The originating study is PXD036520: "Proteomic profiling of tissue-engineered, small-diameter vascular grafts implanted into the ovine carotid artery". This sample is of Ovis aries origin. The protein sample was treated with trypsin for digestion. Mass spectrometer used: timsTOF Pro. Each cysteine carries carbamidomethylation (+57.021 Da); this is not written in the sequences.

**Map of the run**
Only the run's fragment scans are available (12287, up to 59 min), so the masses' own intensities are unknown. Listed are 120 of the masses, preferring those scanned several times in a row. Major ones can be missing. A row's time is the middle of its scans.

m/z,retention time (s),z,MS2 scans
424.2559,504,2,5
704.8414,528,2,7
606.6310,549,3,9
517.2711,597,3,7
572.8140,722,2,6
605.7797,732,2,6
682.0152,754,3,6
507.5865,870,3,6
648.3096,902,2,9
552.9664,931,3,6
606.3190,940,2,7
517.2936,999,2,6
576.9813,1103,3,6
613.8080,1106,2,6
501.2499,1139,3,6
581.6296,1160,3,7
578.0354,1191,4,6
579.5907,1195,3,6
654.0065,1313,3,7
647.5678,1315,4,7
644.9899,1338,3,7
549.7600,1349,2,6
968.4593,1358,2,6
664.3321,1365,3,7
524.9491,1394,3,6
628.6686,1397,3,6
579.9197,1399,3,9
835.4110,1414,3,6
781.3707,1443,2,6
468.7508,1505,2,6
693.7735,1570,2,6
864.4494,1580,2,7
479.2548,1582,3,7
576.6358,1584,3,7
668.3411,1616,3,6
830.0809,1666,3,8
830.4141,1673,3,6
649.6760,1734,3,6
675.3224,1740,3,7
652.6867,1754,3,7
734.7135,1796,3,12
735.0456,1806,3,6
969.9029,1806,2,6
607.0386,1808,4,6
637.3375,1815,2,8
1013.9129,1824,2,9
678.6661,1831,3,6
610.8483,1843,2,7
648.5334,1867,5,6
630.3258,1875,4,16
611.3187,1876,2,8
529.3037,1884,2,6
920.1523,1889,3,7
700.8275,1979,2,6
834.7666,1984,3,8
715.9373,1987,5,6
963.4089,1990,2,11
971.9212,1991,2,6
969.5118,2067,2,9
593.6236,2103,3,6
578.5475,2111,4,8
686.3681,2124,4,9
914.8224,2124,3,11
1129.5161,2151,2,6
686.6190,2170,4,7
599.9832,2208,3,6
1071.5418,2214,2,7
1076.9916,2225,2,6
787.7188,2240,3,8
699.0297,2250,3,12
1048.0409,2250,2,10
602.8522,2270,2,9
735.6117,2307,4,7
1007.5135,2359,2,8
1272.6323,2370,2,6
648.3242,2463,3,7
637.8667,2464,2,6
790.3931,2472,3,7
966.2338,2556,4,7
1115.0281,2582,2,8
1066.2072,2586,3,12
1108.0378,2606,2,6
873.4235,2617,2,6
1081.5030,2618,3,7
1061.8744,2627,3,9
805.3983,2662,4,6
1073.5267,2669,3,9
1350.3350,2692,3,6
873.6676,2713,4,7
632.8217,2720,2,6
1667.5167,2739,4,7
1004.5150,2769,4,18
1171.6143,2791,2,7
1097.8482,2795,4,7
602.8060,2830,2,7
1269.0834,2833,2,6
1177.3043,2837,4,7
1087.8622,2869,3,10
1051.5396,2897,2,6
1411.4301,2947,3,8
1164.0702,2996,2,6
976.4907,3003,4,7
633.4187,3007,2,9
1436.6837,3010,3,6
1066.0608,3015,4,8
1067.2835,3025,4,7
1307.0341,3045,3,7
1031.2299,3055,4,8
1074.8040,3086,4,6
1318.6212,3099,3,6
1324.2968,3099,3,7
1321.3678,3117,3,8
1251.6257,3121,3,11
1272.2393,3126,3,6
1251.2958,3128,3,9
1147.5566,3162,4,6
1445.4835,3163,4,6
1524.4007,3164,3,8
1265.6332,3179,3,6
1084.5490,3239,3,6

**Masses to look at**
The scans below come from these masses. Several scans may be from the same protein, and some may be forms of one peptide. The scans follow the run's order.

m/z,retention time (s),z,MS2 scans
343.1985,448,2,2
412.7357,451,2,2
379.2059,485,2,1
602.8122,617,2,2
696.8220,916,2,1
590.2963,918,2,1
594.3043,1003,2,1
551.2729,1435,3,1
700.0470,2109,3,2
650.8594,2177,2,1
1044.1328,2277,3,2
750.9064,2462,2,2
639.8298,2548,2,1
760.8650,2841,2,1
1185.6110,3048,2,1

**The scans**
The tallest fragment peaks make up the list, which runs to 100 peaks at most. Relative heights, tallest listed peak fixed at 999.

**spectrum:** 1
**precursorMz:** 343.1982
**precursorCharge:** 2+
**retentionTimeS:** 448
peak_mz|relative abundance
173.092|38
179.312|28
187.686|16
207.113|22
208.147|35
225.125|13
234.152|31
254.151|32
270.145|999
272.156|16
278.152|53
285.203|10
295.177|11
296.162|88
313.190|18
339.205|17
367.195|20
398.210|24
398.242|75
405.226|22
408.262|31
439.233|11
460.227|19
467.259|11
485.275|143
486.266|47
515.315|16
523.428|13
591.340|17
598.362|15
Potential peptides:
1. SISKPPG [99%]
Protein: Uncharacterized protein (A0AC11DIZ4)
Fragment annotation:
270.145,y_3
485.275,y_5
398.242,y_4
173.092,y_2
313.190,internal-SKP
598.362,y_6
295.177,internal-SKP-H2O
467.259,y_5-H2O

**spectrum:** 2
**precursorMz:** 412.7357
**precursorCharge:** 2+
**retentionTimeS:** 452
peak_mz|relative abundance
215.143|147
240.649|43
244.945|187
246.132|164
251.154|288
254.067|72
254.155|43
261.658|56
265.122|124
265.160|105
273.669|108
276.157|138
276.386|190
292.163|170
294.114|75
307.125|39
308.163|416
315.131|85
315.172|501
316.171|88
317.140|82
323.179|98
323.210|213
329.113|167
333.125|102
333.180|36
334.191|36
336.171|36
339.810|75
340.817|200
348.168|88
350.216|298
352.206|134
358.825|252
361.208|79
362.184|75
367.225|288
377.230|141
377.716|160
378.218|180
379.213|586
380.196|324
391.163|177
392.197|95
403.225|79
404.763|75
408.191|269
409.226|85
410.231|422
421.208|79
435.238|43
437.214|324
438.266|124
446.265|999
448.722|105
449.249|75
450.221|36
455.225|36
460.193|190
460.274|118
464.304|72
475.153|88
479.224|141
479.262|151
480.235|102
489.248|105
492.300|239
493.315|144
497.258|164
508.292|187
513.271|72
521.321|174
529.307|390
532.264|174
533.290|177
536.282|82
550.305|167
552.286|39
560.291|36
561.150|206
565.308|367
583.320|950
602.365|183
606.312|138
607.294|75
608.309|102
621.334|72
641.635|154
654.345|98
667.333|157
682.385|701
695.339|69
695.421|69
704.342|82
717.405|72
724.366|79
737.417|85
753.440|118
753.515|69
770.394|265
Potential peptides:
1. AAVHLEGK [99%]
Protein: Vinculin (VCL, A0AC11CIP8)
Fragment annotation:
446.265,y_4
583.320,y_5
682.385,y_6
379.213,b_4
315.172,y_3-H2O
565.308,y_5-H2O
380.196,internal-HLE
437.214,internal-HLEG
492.300,b_5
292.163,y_5++
479.262,internal-VHLE
753.440,y_7
361.208,b_4-H2O
362.184,internal-HLE-H2O
464.304,a_5
621.334,b_6
333.180,y_3

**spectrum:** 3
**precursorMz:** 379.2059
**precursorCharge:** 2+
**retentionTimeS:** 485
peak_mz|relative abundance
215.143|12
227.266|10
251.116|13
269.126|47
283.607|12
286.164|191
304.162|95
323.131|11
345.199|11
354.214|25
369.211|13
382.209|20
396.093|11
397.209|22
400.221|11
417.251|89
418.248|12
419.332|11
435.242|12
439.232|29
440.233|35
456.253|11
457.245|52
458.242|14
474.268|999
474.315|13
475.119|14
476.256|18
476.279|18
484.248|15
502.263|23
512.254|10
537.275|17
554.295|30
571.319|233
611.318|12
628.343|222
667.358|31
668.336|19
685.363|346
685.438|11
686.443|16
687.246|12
Potential peptides: no reliable match

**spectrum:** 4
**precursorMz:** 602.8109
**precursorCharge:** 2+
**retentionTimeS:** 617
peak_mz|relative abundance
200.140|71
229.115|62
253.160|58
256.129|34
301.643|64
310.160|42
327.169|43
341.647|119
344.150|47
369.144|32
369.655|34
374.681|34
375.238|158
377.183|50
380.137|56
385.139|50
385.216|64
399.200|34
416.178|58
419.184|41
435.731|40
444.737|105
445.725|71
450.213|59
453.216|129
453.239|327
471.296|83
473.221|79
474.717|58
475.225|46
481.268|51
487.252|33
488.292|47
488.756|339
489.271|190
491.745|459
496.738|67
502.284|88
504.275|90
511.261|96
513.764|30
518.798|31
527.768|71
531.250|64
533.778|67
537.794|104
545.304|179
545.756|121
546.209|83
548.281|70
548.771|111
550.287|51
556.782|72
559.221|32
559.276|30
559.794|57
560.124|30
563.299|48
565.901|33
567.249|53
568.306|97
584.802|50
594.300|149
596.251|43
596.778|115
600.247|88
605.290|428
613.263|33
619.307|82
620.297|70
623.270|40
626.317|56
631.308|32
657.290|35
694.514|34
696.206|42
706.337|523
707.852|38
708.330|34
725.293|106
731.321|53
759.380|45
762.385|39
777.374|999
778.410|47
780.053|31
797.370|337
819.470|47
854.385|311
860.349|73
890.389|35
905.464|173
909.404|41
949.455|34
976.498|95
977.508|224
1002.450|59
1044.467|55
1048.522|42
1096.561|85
Potential peptides:
1. DIAKASDEVTR [99%]
Protein: Vinculin (VCL, A0AC11CIP8)
Fragment annotation:
777.374,y_7
706.337,y_6
488.756,y_9++
453.239,y_8++
545.304,y_10++
905.464,y_8
375.238,y_3
594.300,parent-NH3++
568.306,b_6-H2O
976.498,y_9
504.275,y_4
619.307,y_5
301.643,y_5-NH3++
229.115,b_2
481.268,b_5-H2O
310.160,y_5++
487.252,y_4-NH3

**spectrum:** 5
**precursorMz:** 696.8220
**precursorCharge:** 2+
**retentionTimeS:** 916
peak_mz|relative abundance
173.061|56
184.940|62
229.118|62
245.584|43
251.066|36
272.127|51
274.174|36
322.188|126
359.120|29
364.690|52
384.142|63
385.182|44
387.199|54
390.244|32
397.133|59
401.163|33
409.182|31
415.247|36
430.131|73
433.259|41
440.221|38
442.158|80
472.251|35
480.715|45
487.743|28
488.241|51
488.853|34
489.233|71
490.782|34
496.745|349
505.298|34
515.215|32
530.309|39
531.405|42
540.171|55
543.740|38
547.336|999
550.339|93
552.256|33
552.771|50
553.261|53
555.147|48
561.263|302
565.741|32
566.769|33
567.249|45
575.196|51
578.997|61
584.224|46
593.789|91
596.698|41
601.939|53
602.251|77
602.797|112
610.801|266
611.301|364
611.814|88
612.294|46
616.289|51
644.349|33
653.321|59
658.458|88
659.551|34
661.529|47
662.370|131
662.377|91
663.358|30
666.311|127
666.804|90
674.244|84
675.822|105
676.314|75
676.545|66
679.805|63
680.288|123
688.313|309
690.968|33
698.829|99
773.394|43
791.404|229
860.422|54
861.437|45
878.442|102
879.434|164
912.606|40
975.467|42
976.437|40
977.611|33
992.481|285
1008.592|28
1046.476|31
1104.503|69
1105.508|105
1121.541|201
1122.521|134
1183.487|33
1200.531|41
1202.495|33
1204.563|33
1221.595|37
Potential peptides:
1. [Carbamyl]-EVENSEDPKFR [90%]
Protein: Vinculin (VCL, A0AC11CIP8)
Fragment annotation:
547.336,y_4
611.301,y_10++ 13C
496.745,y_8++
688.313,parent-NH3++
561.263,y_9++
992.481,y_8
610.801,y_10++
791.404,y_6
1121.541,y_9
662.370,y_5
322.188,y_2
878.442,y_7
602.251,b_5
1104.503,y_9-NH3
229.118,internal-VE
387.199,y_6-H2O++
860.422,y_7-H2O
272.127,b_2
584.224,b_5-H2O
773.394,y_6-H2O
975.467,y_8-NH3
433.259,y_3-NH3
1200.531,b_10-H2O
530.309,y_4-NH3
401.163,b_3
552.256,y_9-H2O++
644.349,y_5-H2O
515.215,b_4
487.743,y_8-H2O++

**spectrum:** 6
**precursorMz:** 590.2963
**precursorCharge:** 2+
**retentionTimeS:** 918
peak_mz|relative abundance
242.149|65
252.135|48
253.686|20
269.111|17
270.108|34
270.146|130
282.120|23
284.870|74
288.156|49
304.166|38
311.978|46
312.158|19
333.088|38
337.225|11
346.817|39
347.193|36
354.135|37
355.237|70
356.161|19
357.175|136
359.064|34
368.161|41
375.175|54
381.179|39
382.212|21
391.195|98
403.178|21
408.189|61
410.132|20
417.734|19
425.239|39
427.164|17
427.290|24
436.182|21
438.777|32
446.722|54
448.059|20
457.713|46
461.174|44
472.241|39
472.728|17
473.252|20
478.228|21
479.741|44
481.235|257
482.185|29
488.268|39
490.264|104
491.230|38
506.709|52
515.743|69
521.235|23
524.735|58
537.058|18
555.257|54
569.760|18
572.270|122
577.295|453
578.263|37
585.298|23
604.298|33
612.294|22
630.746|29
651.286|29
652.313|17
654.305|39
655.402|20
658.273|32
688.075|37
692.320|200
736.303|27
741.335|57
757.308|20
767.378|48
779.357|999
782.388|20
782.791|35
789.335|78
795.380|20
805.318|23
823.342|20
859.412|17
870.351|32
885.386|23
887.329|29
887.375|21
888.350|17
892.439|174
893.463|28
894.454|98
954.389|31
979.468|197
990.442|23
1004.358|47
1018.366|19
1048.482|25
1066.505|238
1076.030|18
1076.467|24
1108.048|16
Potential peptides:
1. LSSLSDSVSER [75%]
Fragment annotation:
779.357,y_7
577.295,y_5
481.235,y_9-H2O++
1066.505,y_10
692.320,y_6
979.468,y_9
892.439,y_8
270.146,b_3-H2O
490.264,y_4
391.195,y_3
446.722,y_8++
288.156,b_3
381.179,y_7-H2O++
488.268,b_5
304.166,y_2
1048.482,y_10-H2O
585.298,b_6-H2O

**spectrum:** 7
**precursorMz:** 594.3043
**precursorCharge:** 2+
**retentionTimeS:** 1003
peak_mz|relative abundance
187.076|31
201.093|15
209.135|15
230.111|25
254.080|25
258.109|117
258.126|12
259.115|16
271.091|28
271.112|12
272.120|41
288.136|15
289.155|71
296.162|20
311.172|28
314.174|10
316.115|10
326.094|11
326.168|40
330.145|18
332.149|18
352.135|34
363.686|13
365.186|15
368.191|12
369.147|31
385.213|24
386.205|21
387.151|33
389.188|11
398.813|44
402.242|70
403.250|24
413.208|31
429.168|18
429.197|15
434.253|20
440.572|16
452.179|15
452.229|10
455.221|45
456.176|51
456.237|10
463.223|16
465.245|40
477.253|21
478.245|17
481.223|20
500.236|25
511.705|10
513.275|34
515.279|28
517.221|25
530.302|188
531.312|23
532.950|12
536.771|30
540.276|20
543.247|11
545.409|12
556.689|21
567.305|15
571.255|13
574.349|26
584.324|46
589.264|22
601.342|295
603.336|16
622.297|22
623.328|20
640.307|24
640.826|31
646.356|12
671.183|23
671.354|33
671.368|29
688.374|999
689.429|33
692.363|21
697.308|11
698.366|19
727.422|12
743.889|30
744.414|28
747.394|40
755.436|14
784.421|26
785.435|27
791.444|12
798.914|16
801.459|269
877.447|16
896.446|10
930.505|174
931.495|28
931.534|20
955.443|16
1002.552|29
Potential peptides:
1. ADAELSAQLNR [99%]
Protein: EF-hand domain family member D1 (EFHD1, A0AC11B2B6)
Fragment annotation:
688.374,y_6
601.342,y_5
801.459,y_7
530.302,y_4
930.505,y_8
258.109,b_3
513.275,y_4-NH3
671.354,y_6-NH3
387.151,b_4
230.111,a_3
500.236,b_5
296.162,internal-AEL-H2O
429.197,internal-DAEL
316.115,internal-DAE
314.174,internal-AEL

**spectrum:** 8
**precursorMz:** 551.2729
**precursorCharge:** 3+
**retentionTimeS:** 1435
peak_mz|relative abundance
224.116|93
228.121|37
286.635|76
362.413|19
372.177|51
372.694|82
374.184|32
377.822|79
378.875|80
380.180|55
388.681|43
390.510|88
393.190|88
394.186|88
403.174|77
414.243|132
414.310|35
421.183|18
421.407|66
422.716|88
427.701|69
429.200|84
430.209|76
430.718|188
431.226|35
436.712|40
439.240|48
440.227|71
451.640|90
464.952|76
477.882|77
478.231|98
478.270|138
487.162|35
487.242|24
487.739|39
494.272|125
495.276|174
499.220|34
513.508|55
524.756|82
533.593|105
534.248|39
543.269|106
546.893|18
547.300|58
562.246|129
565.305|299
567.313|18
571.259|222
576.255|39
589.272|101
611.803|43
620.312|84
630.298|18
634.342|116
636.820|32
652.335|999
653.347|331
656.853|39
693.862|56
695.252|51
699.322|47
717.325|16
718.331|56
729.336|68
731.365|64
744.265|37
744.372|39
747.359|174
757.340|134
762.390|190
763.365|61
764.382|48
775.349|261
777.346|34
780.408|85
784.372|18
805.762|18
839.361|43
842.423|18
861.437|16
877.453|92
Potential peptides:
1. EGPHPAWPQSAATFR [99%]
Protein: Tensin-1 (JEQ12_009832, A0A836ABV3)
Fragment annotation:
652.335,y_6
565.305,y_5
775.349,b_7
571.259,b_6-H2O
762.390,y_7-H2O
430.718,y_8-NH3++
747.359,a_7
757.340,b_7-H2O
494.272,y_4
634.342,y_6-H2O
589.272,b_6
877.453,y_8
393.190,a_4
780.408,y_7
403.174,b_4-H2O
427.701,b_8-H2O++
763.365,y_7-NH3
547.300,y_5-H2O
436.712,b_8++
421.183,b_4

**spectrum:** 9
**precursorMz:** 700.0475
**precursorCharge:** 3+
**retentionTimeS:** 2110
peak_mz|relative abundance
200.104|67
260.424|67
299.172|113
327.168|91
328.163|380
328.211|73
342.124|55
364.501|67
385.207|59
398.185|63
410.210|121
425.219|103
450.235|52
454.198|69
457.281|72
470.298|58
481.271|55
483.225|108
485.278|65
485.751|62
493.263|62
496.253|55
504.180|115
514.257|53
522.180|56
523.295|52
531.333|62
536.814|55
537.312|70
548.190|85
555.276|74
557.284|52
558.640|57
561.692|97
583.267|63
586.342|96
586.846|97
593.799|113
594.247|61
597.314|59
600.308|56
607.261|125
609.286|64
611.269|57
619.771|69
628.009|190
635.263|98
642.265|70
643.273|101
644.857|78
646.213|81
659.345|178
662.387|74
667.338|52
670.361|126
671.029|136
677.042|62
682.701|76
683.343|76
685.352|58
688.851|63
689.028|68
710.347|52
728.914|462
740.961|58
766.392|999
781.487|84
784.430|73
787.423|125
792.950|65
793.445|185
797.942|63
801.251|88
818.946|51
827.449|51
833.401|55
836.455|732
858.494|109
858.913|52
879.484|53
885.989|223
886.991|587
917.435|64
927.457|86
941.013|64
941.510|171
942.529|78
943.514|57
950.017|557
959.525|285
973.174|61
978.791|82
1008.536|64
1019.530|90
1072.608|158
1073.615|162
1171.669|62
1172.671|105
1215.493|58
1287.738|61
Potential peptides:
1. AQQVSQGLDVLTAKVENAAR [99%]
Protein: Vinculin (VCL, A0AC11CIP8)
Fragment annotation:
836.455,y_16++
950.017,y_18++
728.914,y_14++
328.163,b_3
959.525,y_9
885.989,y_17++
659.345,y_6
941.510,y_9-H2O
1073.615,y_10 13C
1072.608,y_10
410.210,b_4-NH3
299.172,internal-QGL
858.494,y_8
586.846,y_11++ 13C
586.342,y_11++
927.457,b_9
784.430,y_15-NH3++
537.312,y_10++ 13C
200.104,b_2
792.950,y_15++
941.013,y_18-H2O++
1171.669,y_11
385.207,internal-GLDV
496.253,b_5-H2O
536.814,y_10++
514.257,b_5
827.449,y_16-H2O++

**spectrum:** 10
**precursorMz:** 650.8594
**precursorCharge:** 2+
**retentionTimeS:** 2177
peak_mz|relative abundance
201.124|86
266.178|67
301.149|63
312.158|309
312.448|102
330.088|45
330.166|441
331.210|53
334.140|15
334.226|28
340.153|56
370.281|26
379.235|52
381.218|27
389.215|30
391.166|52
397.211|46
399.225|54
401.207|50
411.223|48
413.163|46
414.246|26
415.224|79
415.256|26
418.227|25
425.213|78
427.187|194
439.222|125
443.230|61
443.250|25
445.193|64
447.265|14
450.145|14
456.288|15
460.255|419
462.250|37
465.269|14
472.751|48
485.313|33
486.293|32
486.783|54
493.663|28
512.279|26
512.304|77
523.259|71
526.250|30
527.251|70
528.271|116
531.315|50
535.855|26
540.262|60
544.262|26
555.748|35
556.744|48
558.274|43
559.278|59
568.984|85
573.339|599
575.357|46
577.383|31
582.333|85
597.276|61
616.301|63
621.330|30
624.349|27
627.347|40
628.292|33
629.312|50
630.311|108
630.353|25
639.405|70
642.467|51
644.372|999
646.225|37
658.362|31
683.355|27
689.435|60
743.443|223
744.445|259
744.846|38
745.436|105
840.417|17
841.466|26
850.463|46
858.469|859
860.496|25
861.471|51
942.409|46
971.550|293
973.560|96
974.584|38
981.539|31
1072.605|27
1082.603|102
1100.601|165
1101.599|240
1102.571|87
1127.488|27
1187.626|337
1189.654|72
Potential peptides:
1. LSEIDVALEGVR [99%]
Protein: EF-hand domain family member D1 (EFHD1, A0AC11B2B6)
Fragment annotation:
644.372,y_6
858.469,y_8
573.339,y_5
330.166,b_3
460.255,y_4
1187.626,y_11
312.158,b_3-H2O
971.550,y_9
743.443,y_7
1100.601,y_10
201.124,b_2
445.193,internal-SEID
443.230,y_4-NH3
540.262,b_5-H2O
399.225,internal-IDVA
331.210,y_3
558.274,b_5
627.347,y_6-NH3
415.256,a_4
841.466,b_8
443.250,b_4

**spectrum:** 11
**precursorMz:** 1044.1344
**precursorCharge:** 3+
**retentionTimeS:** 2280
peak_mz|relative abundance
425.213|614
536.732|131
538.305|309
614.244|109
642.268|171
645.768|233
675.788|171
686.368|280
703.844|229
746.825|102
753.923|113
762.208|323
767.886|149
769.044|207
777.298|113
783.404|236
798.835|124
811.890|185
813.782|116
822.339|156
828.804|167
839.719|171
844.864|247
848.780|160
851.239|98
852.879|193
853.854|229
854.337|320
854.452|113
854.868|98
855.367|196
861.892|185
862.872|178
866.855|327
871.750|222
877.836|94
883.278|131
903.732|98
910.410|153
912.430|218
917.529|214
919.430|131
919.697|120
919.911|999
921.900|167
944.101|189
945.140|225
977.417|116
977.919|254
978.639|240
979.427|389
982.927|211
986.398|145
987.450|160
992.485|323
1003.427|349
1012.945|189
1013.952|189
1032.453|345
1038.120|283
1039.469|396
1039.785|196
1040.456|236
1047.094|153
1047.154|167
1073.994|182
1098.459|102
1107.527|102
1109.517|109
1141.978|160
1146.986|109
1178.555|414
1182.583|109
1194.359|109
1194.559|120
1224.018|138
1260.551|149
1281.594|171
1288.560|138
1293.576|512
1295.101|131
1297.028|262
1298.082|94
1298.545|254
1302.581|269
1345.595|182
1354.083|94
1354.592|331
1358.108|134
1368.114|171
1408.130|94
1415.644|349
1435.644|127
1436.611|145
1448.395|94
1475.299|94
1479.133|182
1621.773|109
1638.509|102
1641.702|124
Potential peptides:
1. N[Deamidated]GQPESEDKYGTTTSQLDADGSYFLYSR [90%]
Protein: Uncharacterized protein (A0AC11DIZ4)
Fragment annotation:
425.213,y_3
1293.576,y_11
1178.555,y_10
1003.427,b_19-H2O++
1415.644,y_25++
992.485,y_8
854.337,b_16-NH3++
538.305,y_4
1038.120,parent-H2O+++
1302.581,y_23++
1297.028,b_24++
645.768,b_12-NH3++
703.844,y_12++
853.854,b_16-H2O++
912.430,y_16++
944.101,y_25+++
861.892,y_15++
862.872,b_16++
1141.978,b_22++
910.410,b_17-H2O++
986.398,b_9
1358.108,y_24-H2O++
798.835,b_15++
1194.559,y_21++
614.244,b_6
1621.773,y_14
1098.459,b_21++
1107.527,y_9

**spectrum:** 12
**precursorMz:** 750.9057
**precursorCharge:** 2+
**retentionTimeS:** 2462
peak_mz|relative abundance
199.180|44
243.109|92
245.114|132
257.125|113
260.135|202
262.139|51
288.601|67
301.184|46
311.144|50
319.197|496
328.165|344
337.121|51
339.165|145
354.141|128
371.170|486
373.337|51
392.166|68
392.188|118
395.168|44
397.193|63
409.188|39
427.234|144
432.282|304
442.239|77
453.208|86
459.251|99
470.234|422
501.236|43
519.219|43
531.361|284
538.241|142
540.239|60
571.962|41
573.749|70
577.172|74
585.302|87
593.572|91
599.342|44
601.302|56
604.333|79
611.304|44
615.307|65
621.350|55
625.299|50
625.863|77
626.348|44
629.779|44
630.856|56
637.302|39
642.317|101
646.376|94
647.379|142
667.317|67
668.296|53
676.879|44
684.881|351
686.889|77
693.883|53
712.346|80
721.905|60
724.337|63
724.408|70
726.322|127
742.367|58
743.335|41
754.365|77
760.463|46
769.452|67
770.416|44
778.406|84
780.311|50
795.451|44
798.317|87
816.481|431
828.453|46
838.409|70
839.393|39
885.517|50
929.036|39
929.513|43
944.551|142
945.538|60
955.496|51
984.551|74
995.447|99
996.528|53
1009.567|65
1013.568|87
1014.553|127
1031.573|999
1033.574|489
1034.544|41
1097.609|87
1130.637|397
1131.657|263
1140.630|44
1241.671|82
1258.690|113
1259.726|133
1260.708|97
Potential peptides:
1. [Carbamyl]-AQQVSQGLDVLTAK [85%]
Protein: Vinculin (VCL, A0AC11CIP8)
Fragment annotation:
1031.573,y_10
319.197,y_3
371.170,b_3
816.481,y_8
470.234,b_4
1130.637,y_11
684.881,y_13-H2O++
432.282,y_4
944.551,y_9
354.141,b_3-NH3
1014.553,y_10-NH3
257.125,internal-QQ
1258.690,y_12
646.376,y_6
243.109,b_2
1013.568,y_10-H2O
453.208,b_4-NH3
1241.671,y_12-NH3
442.239,a_4
838.409,b_8-NH3
667.317,b_6-H2O
724.337,b_7-H2O
540.239,b_5-NH3
668.296,b_6-NH3
693.883,y_13++
301.184,y_3-H2O

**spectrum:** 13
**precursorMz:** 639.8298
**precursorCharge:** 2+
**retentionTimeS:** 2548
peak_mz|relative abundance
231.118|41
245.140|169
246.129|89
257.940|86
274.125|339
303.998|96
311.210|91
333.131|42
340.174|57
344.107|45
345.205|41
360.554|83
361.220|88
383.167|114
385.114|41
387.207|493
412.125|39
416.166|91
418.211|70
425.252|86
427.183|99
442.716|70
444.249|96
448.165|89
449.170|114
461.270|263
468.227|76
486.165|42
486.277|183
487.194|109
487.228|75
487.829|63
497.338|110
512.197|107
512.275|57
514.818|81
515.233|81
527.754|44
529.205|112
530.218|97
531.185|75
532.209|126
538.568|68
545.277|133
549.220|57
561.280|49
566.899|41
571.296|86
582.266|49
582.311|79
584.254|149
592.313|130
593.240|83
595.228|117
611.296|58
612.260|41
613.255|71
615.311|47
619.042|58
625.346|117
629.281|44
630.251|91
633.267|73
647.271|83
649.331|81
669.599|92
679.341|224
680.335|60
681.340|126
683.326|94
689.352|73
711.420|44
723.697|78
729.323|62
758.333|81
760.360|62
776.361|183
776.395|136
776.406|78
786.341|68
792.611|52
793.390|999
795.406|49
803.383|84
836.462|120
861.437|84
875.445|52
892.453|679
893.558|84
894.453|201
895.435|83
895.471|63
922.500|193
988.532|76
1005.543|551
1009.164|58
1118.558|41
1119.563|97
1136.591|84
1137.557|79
Potential peptides:
1. [Carbamyl]-VMLVNSMNTVK [90%]
Protein: Vinculin (VCL, A0AC11CIP8)
Fragment annotation:
793.390,y_7
892.453,y_8
1005.543,y_9
387.207,b_3
274.125,b_2
461.270,y_4
679.341,y_6
486.277,b_4
776.361,y_7-NH3
592.313,y_5
1119.563,y_10-NH3
444.249,y_4-NH3
246.129,a_2
1136.591,y_10
582.311,b_5-H2O
988.532,y_9-NH3
340.174,y_6++
875.445,y_8-NH3
1118.558,y_10-H2O

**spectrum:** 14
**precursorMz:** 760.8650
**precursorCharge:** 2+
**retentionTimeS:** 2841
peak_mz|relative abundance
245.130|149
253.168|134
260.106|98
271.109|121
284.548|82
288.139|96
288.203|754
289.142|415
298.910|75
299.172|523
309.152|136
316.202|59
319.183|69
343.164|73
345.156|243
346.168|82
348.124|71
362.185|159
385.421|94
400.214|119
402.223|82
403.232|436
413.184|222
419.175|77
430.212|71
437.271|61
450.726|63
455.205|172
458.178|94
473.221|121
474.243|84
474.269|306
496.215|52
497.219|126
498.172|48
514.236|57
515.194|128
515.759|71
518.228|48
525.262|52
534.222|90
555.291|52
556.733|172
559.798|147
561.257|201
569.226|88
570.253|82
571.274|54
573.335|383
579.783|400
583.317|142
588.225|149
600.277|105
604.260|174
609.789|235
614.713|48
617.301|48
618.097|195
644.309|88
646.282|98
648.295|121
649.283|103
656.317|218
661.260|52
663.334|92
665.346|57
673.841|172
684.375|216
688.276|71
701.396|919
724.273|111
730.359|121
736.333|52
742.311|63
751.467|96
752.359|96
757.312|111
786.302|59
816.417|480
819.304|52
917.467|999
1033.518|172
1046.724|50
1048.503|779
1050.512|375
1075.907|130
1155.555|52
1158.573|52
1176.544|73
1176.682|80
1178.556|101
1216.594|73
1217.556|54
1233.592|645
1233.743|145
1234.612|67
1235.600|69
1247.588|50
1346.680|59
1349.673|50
Potential peptides:
1. [Carbamyl]-MLGQMTDQVADLR [80%]
Protein: Vinculin (VCL, A0AC11CIP8), if the peptide is right
Fragment annotation:
917.467,y_8
701.396,y_6
1048.503,y_9
288.203,y_2
1233.592,y_11
299.172,internal-LGQ
816.417,y_7
403.232,y_3
579.783,y_10-H2O++
573.335,y_5
474.269,y_4
345.156,b_3
684.375,y_6-NH3
604.260,b_5
455.205,b_4-H2O
673.841,y_12++
473.221,b_4
260.106,internal-QM
288.139,b_2
752.359,parent-NH3++
343.164,internal-DQV
348.124,internal-MTD
430.212,internal-LGQM
515.759,y_9-H2O++
688.276,b_6-NH3
450.726,y_8-NH3++
1346.680,y_12
1158.573,y_10-H2O
617.301,y_11++

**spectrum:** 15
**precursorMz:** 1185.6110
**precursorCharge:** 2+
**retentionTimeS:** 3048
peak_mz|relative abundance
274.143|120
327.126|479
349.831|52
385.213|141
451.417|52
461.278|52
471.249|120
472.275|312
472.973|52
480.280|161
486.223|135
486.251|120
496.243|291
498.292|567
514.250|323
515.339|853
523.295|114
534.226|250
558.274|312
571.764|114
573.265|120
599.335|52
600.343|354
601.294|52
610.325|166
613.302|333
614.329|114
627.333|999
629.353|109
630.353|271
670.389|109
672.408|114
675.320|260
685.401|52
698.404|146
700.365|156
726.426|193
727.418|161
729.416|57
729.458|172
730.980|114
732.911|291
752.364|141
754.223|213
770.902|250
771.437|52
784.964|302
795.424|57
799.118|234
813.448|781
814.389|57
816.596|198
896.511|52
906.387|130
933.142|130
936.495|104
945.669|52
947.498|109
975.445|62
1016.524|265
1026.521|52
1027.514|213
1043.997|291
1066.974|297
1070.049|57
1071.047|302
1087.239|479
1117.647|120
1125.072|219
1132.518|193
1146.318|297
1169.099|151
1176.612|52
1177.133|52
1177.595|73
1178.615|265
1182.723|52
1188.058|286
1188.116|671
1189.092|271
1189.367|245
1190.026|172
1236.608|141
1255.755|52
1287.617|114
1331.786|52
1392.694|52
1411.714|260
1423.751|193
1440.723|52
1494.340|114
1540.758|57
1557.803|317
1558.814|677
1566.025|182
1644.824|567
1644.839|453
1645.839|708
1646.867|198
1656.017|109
Potential peptides:
1. LVEEGVVSPGDLDLVMSDGLGLR [90%]
Protein: Lambda-crystallin homolog (JEQ12_002174, A0A836CYN8)
Fragment annotation:
627.333,b_6
515.339,y_5
813.448,b_8
1645.839,y_16 13C
1644.824,y_16
1557.803,y_15
1071.047,y_21-NH3++
630.353,y_6
770.902,y_15-NH3++
1423.751,b_14
700.365,y_7-NH3
385.213,internal-EGVV
471.249,b_4
947.498,y_9
1177.595,b_12-H2O
795.424,b_8-H2O
814.389,y_16-NH3++
1540.758,y_15-NH3
1176.612,parent-H2O++

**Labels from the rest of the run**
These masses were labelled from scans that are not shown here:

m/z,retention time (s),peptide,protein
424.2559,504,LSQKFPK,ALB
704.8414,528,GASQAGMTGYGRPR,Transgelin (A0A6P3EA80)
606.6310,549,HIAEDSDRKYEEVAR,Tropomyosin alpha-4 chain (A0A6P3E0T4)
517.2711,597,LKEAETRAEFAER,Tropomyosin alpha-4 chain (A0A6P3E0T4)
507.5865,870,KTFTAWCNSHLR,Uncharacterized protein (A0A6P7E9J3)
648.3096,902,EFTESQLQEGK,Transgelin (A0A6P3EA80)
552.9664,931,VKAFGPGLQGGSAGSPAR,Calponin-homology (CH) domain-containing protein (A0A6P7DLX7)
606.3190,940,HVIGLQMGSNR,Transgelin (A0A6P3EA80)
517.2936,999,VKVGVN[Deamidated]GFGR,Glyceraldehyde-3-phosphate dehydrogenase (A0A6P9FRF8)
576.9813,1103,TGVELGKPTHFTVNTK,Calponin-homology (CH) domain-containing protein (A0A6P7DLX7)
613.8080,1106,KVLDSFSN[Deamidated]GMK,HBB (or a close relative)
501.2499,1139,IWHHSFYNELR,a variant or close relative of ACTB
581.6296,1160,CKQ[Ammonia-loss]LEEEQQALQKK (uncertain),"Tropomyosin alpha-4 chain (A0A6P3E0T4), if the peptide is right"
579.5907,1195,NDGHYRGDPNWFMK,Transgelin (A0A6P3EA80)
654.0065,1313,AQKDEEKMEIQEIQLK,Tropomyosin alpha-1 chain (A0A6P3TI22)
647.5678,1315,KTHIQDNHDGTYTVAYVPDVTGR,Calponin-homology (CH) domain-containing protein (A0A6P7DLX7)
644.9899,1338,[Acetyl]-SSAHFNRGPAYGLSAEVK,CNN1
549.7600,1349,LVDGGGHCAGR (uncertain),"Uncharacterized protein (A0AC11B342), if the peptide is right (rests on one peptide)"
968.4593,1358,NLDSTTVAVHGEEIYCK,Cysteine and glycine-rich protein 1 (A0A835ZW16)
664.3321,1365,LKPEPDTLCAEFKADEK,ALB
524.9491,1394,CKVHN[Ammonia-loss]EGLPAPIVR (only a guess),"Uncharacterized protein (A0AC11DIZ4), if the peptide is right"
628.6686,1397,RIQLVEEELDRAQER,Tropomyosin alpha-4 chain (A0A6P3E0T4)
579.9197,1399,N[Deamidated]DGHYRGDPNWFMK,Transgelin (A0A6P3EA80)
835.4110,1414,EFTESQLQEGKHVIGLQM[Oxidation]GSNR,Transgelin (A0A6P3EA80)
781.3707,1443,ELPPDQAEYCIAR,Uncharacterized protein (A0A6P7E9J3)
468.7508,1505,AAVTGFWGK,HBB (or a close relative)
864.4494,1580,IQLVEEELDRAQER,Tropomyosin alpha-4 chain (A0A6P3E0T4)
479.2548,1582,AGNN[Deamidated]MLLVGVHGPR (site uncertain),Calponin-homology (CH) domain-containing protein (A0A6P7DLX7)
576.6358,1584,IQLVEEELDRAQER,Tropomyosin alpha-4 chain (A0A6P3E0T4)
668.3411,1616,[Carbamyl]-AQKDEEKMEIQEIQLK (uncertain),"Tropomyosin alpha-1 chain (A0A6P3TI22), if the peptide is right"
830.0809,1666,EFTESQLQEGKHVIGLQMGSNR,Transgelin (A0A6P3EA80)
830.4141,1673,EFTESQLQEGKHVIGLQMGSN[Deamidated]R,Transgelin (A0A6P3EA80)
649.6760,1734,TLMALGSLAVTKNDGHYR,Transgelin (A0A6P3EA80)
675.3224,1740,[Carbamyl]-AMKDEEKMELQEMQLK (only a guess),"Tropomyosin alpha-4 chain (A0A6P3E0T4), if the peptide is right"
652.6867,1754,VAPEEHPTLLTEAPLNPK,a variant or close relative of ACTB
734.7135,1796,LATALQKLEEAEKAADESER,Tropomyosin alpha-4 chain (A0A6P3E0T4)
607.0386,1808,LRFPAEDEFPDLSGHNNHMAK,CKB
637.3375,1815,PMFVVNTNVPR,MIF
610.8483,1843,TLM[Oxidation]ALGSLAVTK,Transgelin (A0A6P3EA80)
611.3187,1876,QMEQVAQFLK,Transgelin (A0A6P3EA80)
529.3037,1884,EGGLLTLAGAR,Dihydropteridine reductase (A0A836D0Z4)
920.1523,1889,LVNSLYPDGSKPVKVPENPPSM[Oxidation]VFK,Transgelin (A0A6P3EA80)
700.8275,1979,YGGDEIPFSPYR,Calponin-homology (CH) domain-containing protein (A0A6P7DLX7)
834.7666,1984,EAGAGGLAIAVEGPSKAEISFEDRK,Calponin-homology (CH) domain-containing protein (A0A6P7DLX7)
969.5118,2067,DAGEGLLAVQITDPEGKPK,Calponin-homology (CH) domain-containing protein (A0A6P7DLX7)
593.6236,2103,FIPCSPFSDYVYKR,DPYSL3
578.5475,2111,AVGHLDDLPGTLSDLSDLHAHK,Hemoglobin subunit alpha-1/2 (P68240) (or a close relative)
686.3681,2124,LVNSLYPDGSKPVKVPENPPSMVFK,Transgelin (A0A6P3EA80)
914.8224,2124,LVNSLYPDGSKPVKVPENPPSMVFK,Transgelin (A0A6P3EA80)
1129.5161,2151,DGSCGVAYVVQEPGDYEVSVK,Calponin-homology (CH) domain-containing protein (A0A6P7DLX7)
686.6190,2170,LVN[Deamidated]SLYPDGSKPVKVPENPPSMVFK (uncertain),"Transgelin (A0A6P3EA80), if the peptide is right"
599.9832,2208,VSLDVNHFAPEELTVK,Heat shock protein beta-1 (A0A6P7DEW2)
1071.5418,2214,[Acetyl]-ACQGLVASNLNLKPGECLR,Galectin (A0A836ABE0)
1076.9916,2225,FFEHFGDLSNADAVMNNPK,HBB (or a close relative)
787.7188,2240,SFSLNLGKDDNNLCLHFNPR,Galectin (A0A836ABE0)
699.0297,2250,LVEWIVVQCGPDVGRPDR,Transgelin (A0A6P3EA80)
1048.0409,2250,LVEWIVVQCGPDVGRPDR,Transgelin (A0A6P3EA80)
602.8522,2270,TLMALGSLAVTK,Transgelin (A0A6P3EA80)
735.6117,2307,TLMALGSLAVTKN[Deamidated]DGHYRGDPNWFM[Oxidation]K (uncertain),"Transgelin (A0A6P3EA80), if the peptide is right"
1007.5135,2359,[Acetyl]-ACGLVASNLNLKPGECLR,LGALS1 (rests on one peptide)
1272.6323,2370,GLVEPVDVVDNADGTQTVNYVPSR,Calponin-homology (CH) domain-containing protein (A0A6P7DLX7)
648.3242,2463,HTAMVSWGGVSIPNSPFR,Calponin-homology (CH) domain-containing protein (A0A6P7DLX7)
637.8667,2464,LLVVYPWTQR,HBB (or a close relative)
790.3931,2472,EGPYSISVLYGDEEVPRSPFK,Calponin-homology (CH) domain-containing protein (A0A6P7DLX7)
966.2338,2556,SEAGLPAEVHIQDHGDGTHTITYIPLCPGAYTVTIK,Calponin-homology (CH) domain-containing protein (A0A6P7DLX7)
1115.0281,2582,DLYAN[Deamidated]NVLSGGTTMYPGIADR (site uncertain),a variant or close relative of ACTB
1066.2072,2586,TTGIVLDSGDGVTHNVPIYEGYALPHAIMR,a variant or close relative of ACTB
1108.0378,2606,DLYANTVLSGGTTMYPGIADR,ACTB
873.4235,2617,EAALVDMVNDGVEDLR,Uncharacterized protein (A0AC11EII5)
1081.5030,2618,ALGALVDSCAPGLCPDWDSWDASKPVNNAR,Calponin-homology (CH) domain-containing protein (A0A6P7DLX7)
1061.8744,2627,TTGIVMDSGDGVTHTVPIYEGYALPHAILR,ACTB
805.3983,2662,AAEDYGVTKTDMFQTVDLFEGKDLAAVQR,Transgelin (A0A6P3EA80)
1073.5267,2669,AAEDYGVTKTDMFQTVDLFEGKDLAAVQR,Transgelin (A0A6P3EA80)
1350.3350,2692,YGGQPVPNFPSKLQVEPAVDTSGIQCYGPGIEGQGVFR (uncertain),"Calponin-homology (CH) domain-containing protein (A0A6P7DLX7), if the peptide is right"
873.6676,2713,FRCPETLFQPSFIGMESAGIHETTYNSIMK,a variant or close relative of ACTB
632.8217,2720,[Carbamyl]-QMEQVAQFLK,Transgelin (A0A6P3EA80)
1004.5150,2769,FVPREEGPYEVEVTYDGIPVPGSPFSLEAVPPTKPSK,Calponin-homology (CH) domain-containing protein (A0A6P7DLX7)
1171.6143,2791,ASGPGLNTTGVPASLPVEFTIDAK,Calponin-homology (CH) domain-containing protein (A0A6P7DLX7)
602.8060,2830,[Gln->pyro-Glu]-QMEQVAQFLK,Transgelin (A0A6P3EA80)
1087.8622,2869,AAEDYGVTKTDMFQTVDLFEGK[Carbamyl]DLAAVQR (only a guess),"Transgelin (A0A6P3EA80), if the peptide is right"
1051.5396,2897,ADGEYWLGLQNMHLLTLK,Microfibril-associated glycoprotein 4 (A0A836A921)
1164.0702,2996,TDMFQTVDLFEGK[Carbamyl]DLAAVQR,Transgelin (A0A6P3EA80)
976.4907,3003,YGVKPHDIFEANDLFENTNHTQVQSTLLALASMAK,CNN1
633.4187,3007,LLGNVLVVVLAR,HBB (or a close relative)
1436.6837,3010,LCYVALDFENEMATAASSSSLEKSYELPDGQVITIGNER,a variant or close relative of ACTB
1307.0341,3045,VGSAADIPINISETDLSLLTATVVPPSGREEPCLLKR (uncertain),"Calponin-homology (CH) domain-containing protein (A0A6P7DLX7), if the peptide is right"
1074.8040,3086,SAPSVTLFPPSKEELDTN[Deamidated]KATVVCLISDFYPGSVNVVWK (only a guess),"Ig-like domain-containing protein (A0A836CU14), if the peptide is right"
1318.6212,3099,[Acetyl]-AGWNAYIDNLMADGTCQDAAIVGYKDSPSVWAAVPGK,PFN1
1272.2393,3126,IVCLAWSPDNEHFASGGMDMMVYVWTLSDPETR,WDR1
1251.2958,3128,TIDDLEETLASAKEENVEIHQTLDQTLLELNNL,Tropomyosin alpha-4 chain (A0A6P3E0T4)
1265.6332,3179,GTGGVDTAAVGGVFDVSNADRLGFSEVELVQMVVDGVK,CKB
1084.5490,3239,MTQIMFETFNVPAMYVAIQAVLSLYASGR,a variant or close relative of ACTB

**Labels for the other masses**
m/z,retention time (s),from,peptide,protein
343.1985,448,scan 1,SISKPPG,Uncharacterized protein (A0AC11DIZ4)
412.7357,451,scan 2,AAVHLEGK,VCL
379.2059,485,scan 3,unknown,-
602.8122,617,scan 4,DIAKASDEVTR,VCL
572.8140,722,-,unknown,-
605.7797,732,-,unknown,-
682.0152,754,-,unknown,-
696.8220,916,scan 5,[Carbamyl]-EVENSEDPKFR,VCL
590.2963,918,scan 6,LSSLSDSVSER (uncertain),-
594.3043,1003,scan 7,ADAELSAQLNR,EFHD1
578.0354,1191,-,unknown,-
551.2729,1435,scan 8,EGPHPAWPQSAATFR,Tensin-1 (A0A836ABV3)
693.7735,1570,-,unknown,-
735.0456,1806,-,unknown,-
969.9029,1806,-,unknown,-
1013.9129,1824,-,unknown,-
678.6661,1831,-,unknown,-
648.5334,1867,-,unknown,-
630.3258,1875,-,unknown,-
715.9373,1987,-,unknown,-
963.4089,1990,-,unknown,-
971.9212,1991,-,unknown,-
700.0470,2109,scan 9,AQQVSQGLDVLTAKVENAAR,VCL
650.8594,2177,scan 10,LSEIDVALEGVR,EFHD1
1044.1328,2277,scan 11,N[Deamidated]GQPESEDKYGTTTSQLDADGSYFLYSR,Uncharacterized protein (A0AC11DIZ4)
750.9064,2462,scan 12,[Carbamyl]-AQQVSQGLDVLTAK,VCL
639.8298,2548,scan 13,[Carbamyl]-VMLVNSMNTVK,VCL
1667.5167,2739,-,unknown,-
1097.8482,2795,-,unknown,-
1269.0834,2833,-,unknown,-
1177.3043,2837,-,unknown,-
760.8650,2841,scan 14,[Carbamyl]-MLGQMTDQVADLR (uncertain),"VCL, if the peptide is right"
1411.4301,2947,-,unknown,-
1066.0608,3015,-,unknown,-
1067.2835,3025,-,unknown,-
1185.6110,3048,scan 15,LVEEGVVSPGDLDLVMSDGLGLR,Lambda-crystallin homolog (A0A836CYN8)
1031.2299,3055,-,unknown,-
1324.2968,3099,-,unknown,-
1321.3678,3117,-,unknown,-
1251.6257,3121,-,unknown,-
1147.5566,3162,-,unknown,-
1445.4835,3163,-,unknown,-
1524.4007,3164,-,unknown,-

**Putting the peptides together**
- Scans 1 and 11: 2 peptides of Uncharacterized protein (A0AC11DIZ4). These scans cover residues 234-261 and 617-623 of its 624 residues.
- Scans 2, 4, 5, 9, 12 and 13: 6 peptides of Vinculin (VCL, A0AC11CIP8). These scans cover residues 189-199, 353-372, 489-496, 770-780 and 1021-1031 of its 1134 residues. Scan 14 may belong here too.
- Scans 7 and 10: 2 peptides of EF-hand domain family member D1 (EFHD1, A0AC11B2B6). These scans cover residues 48-58 and 172-183 of its 236 residues.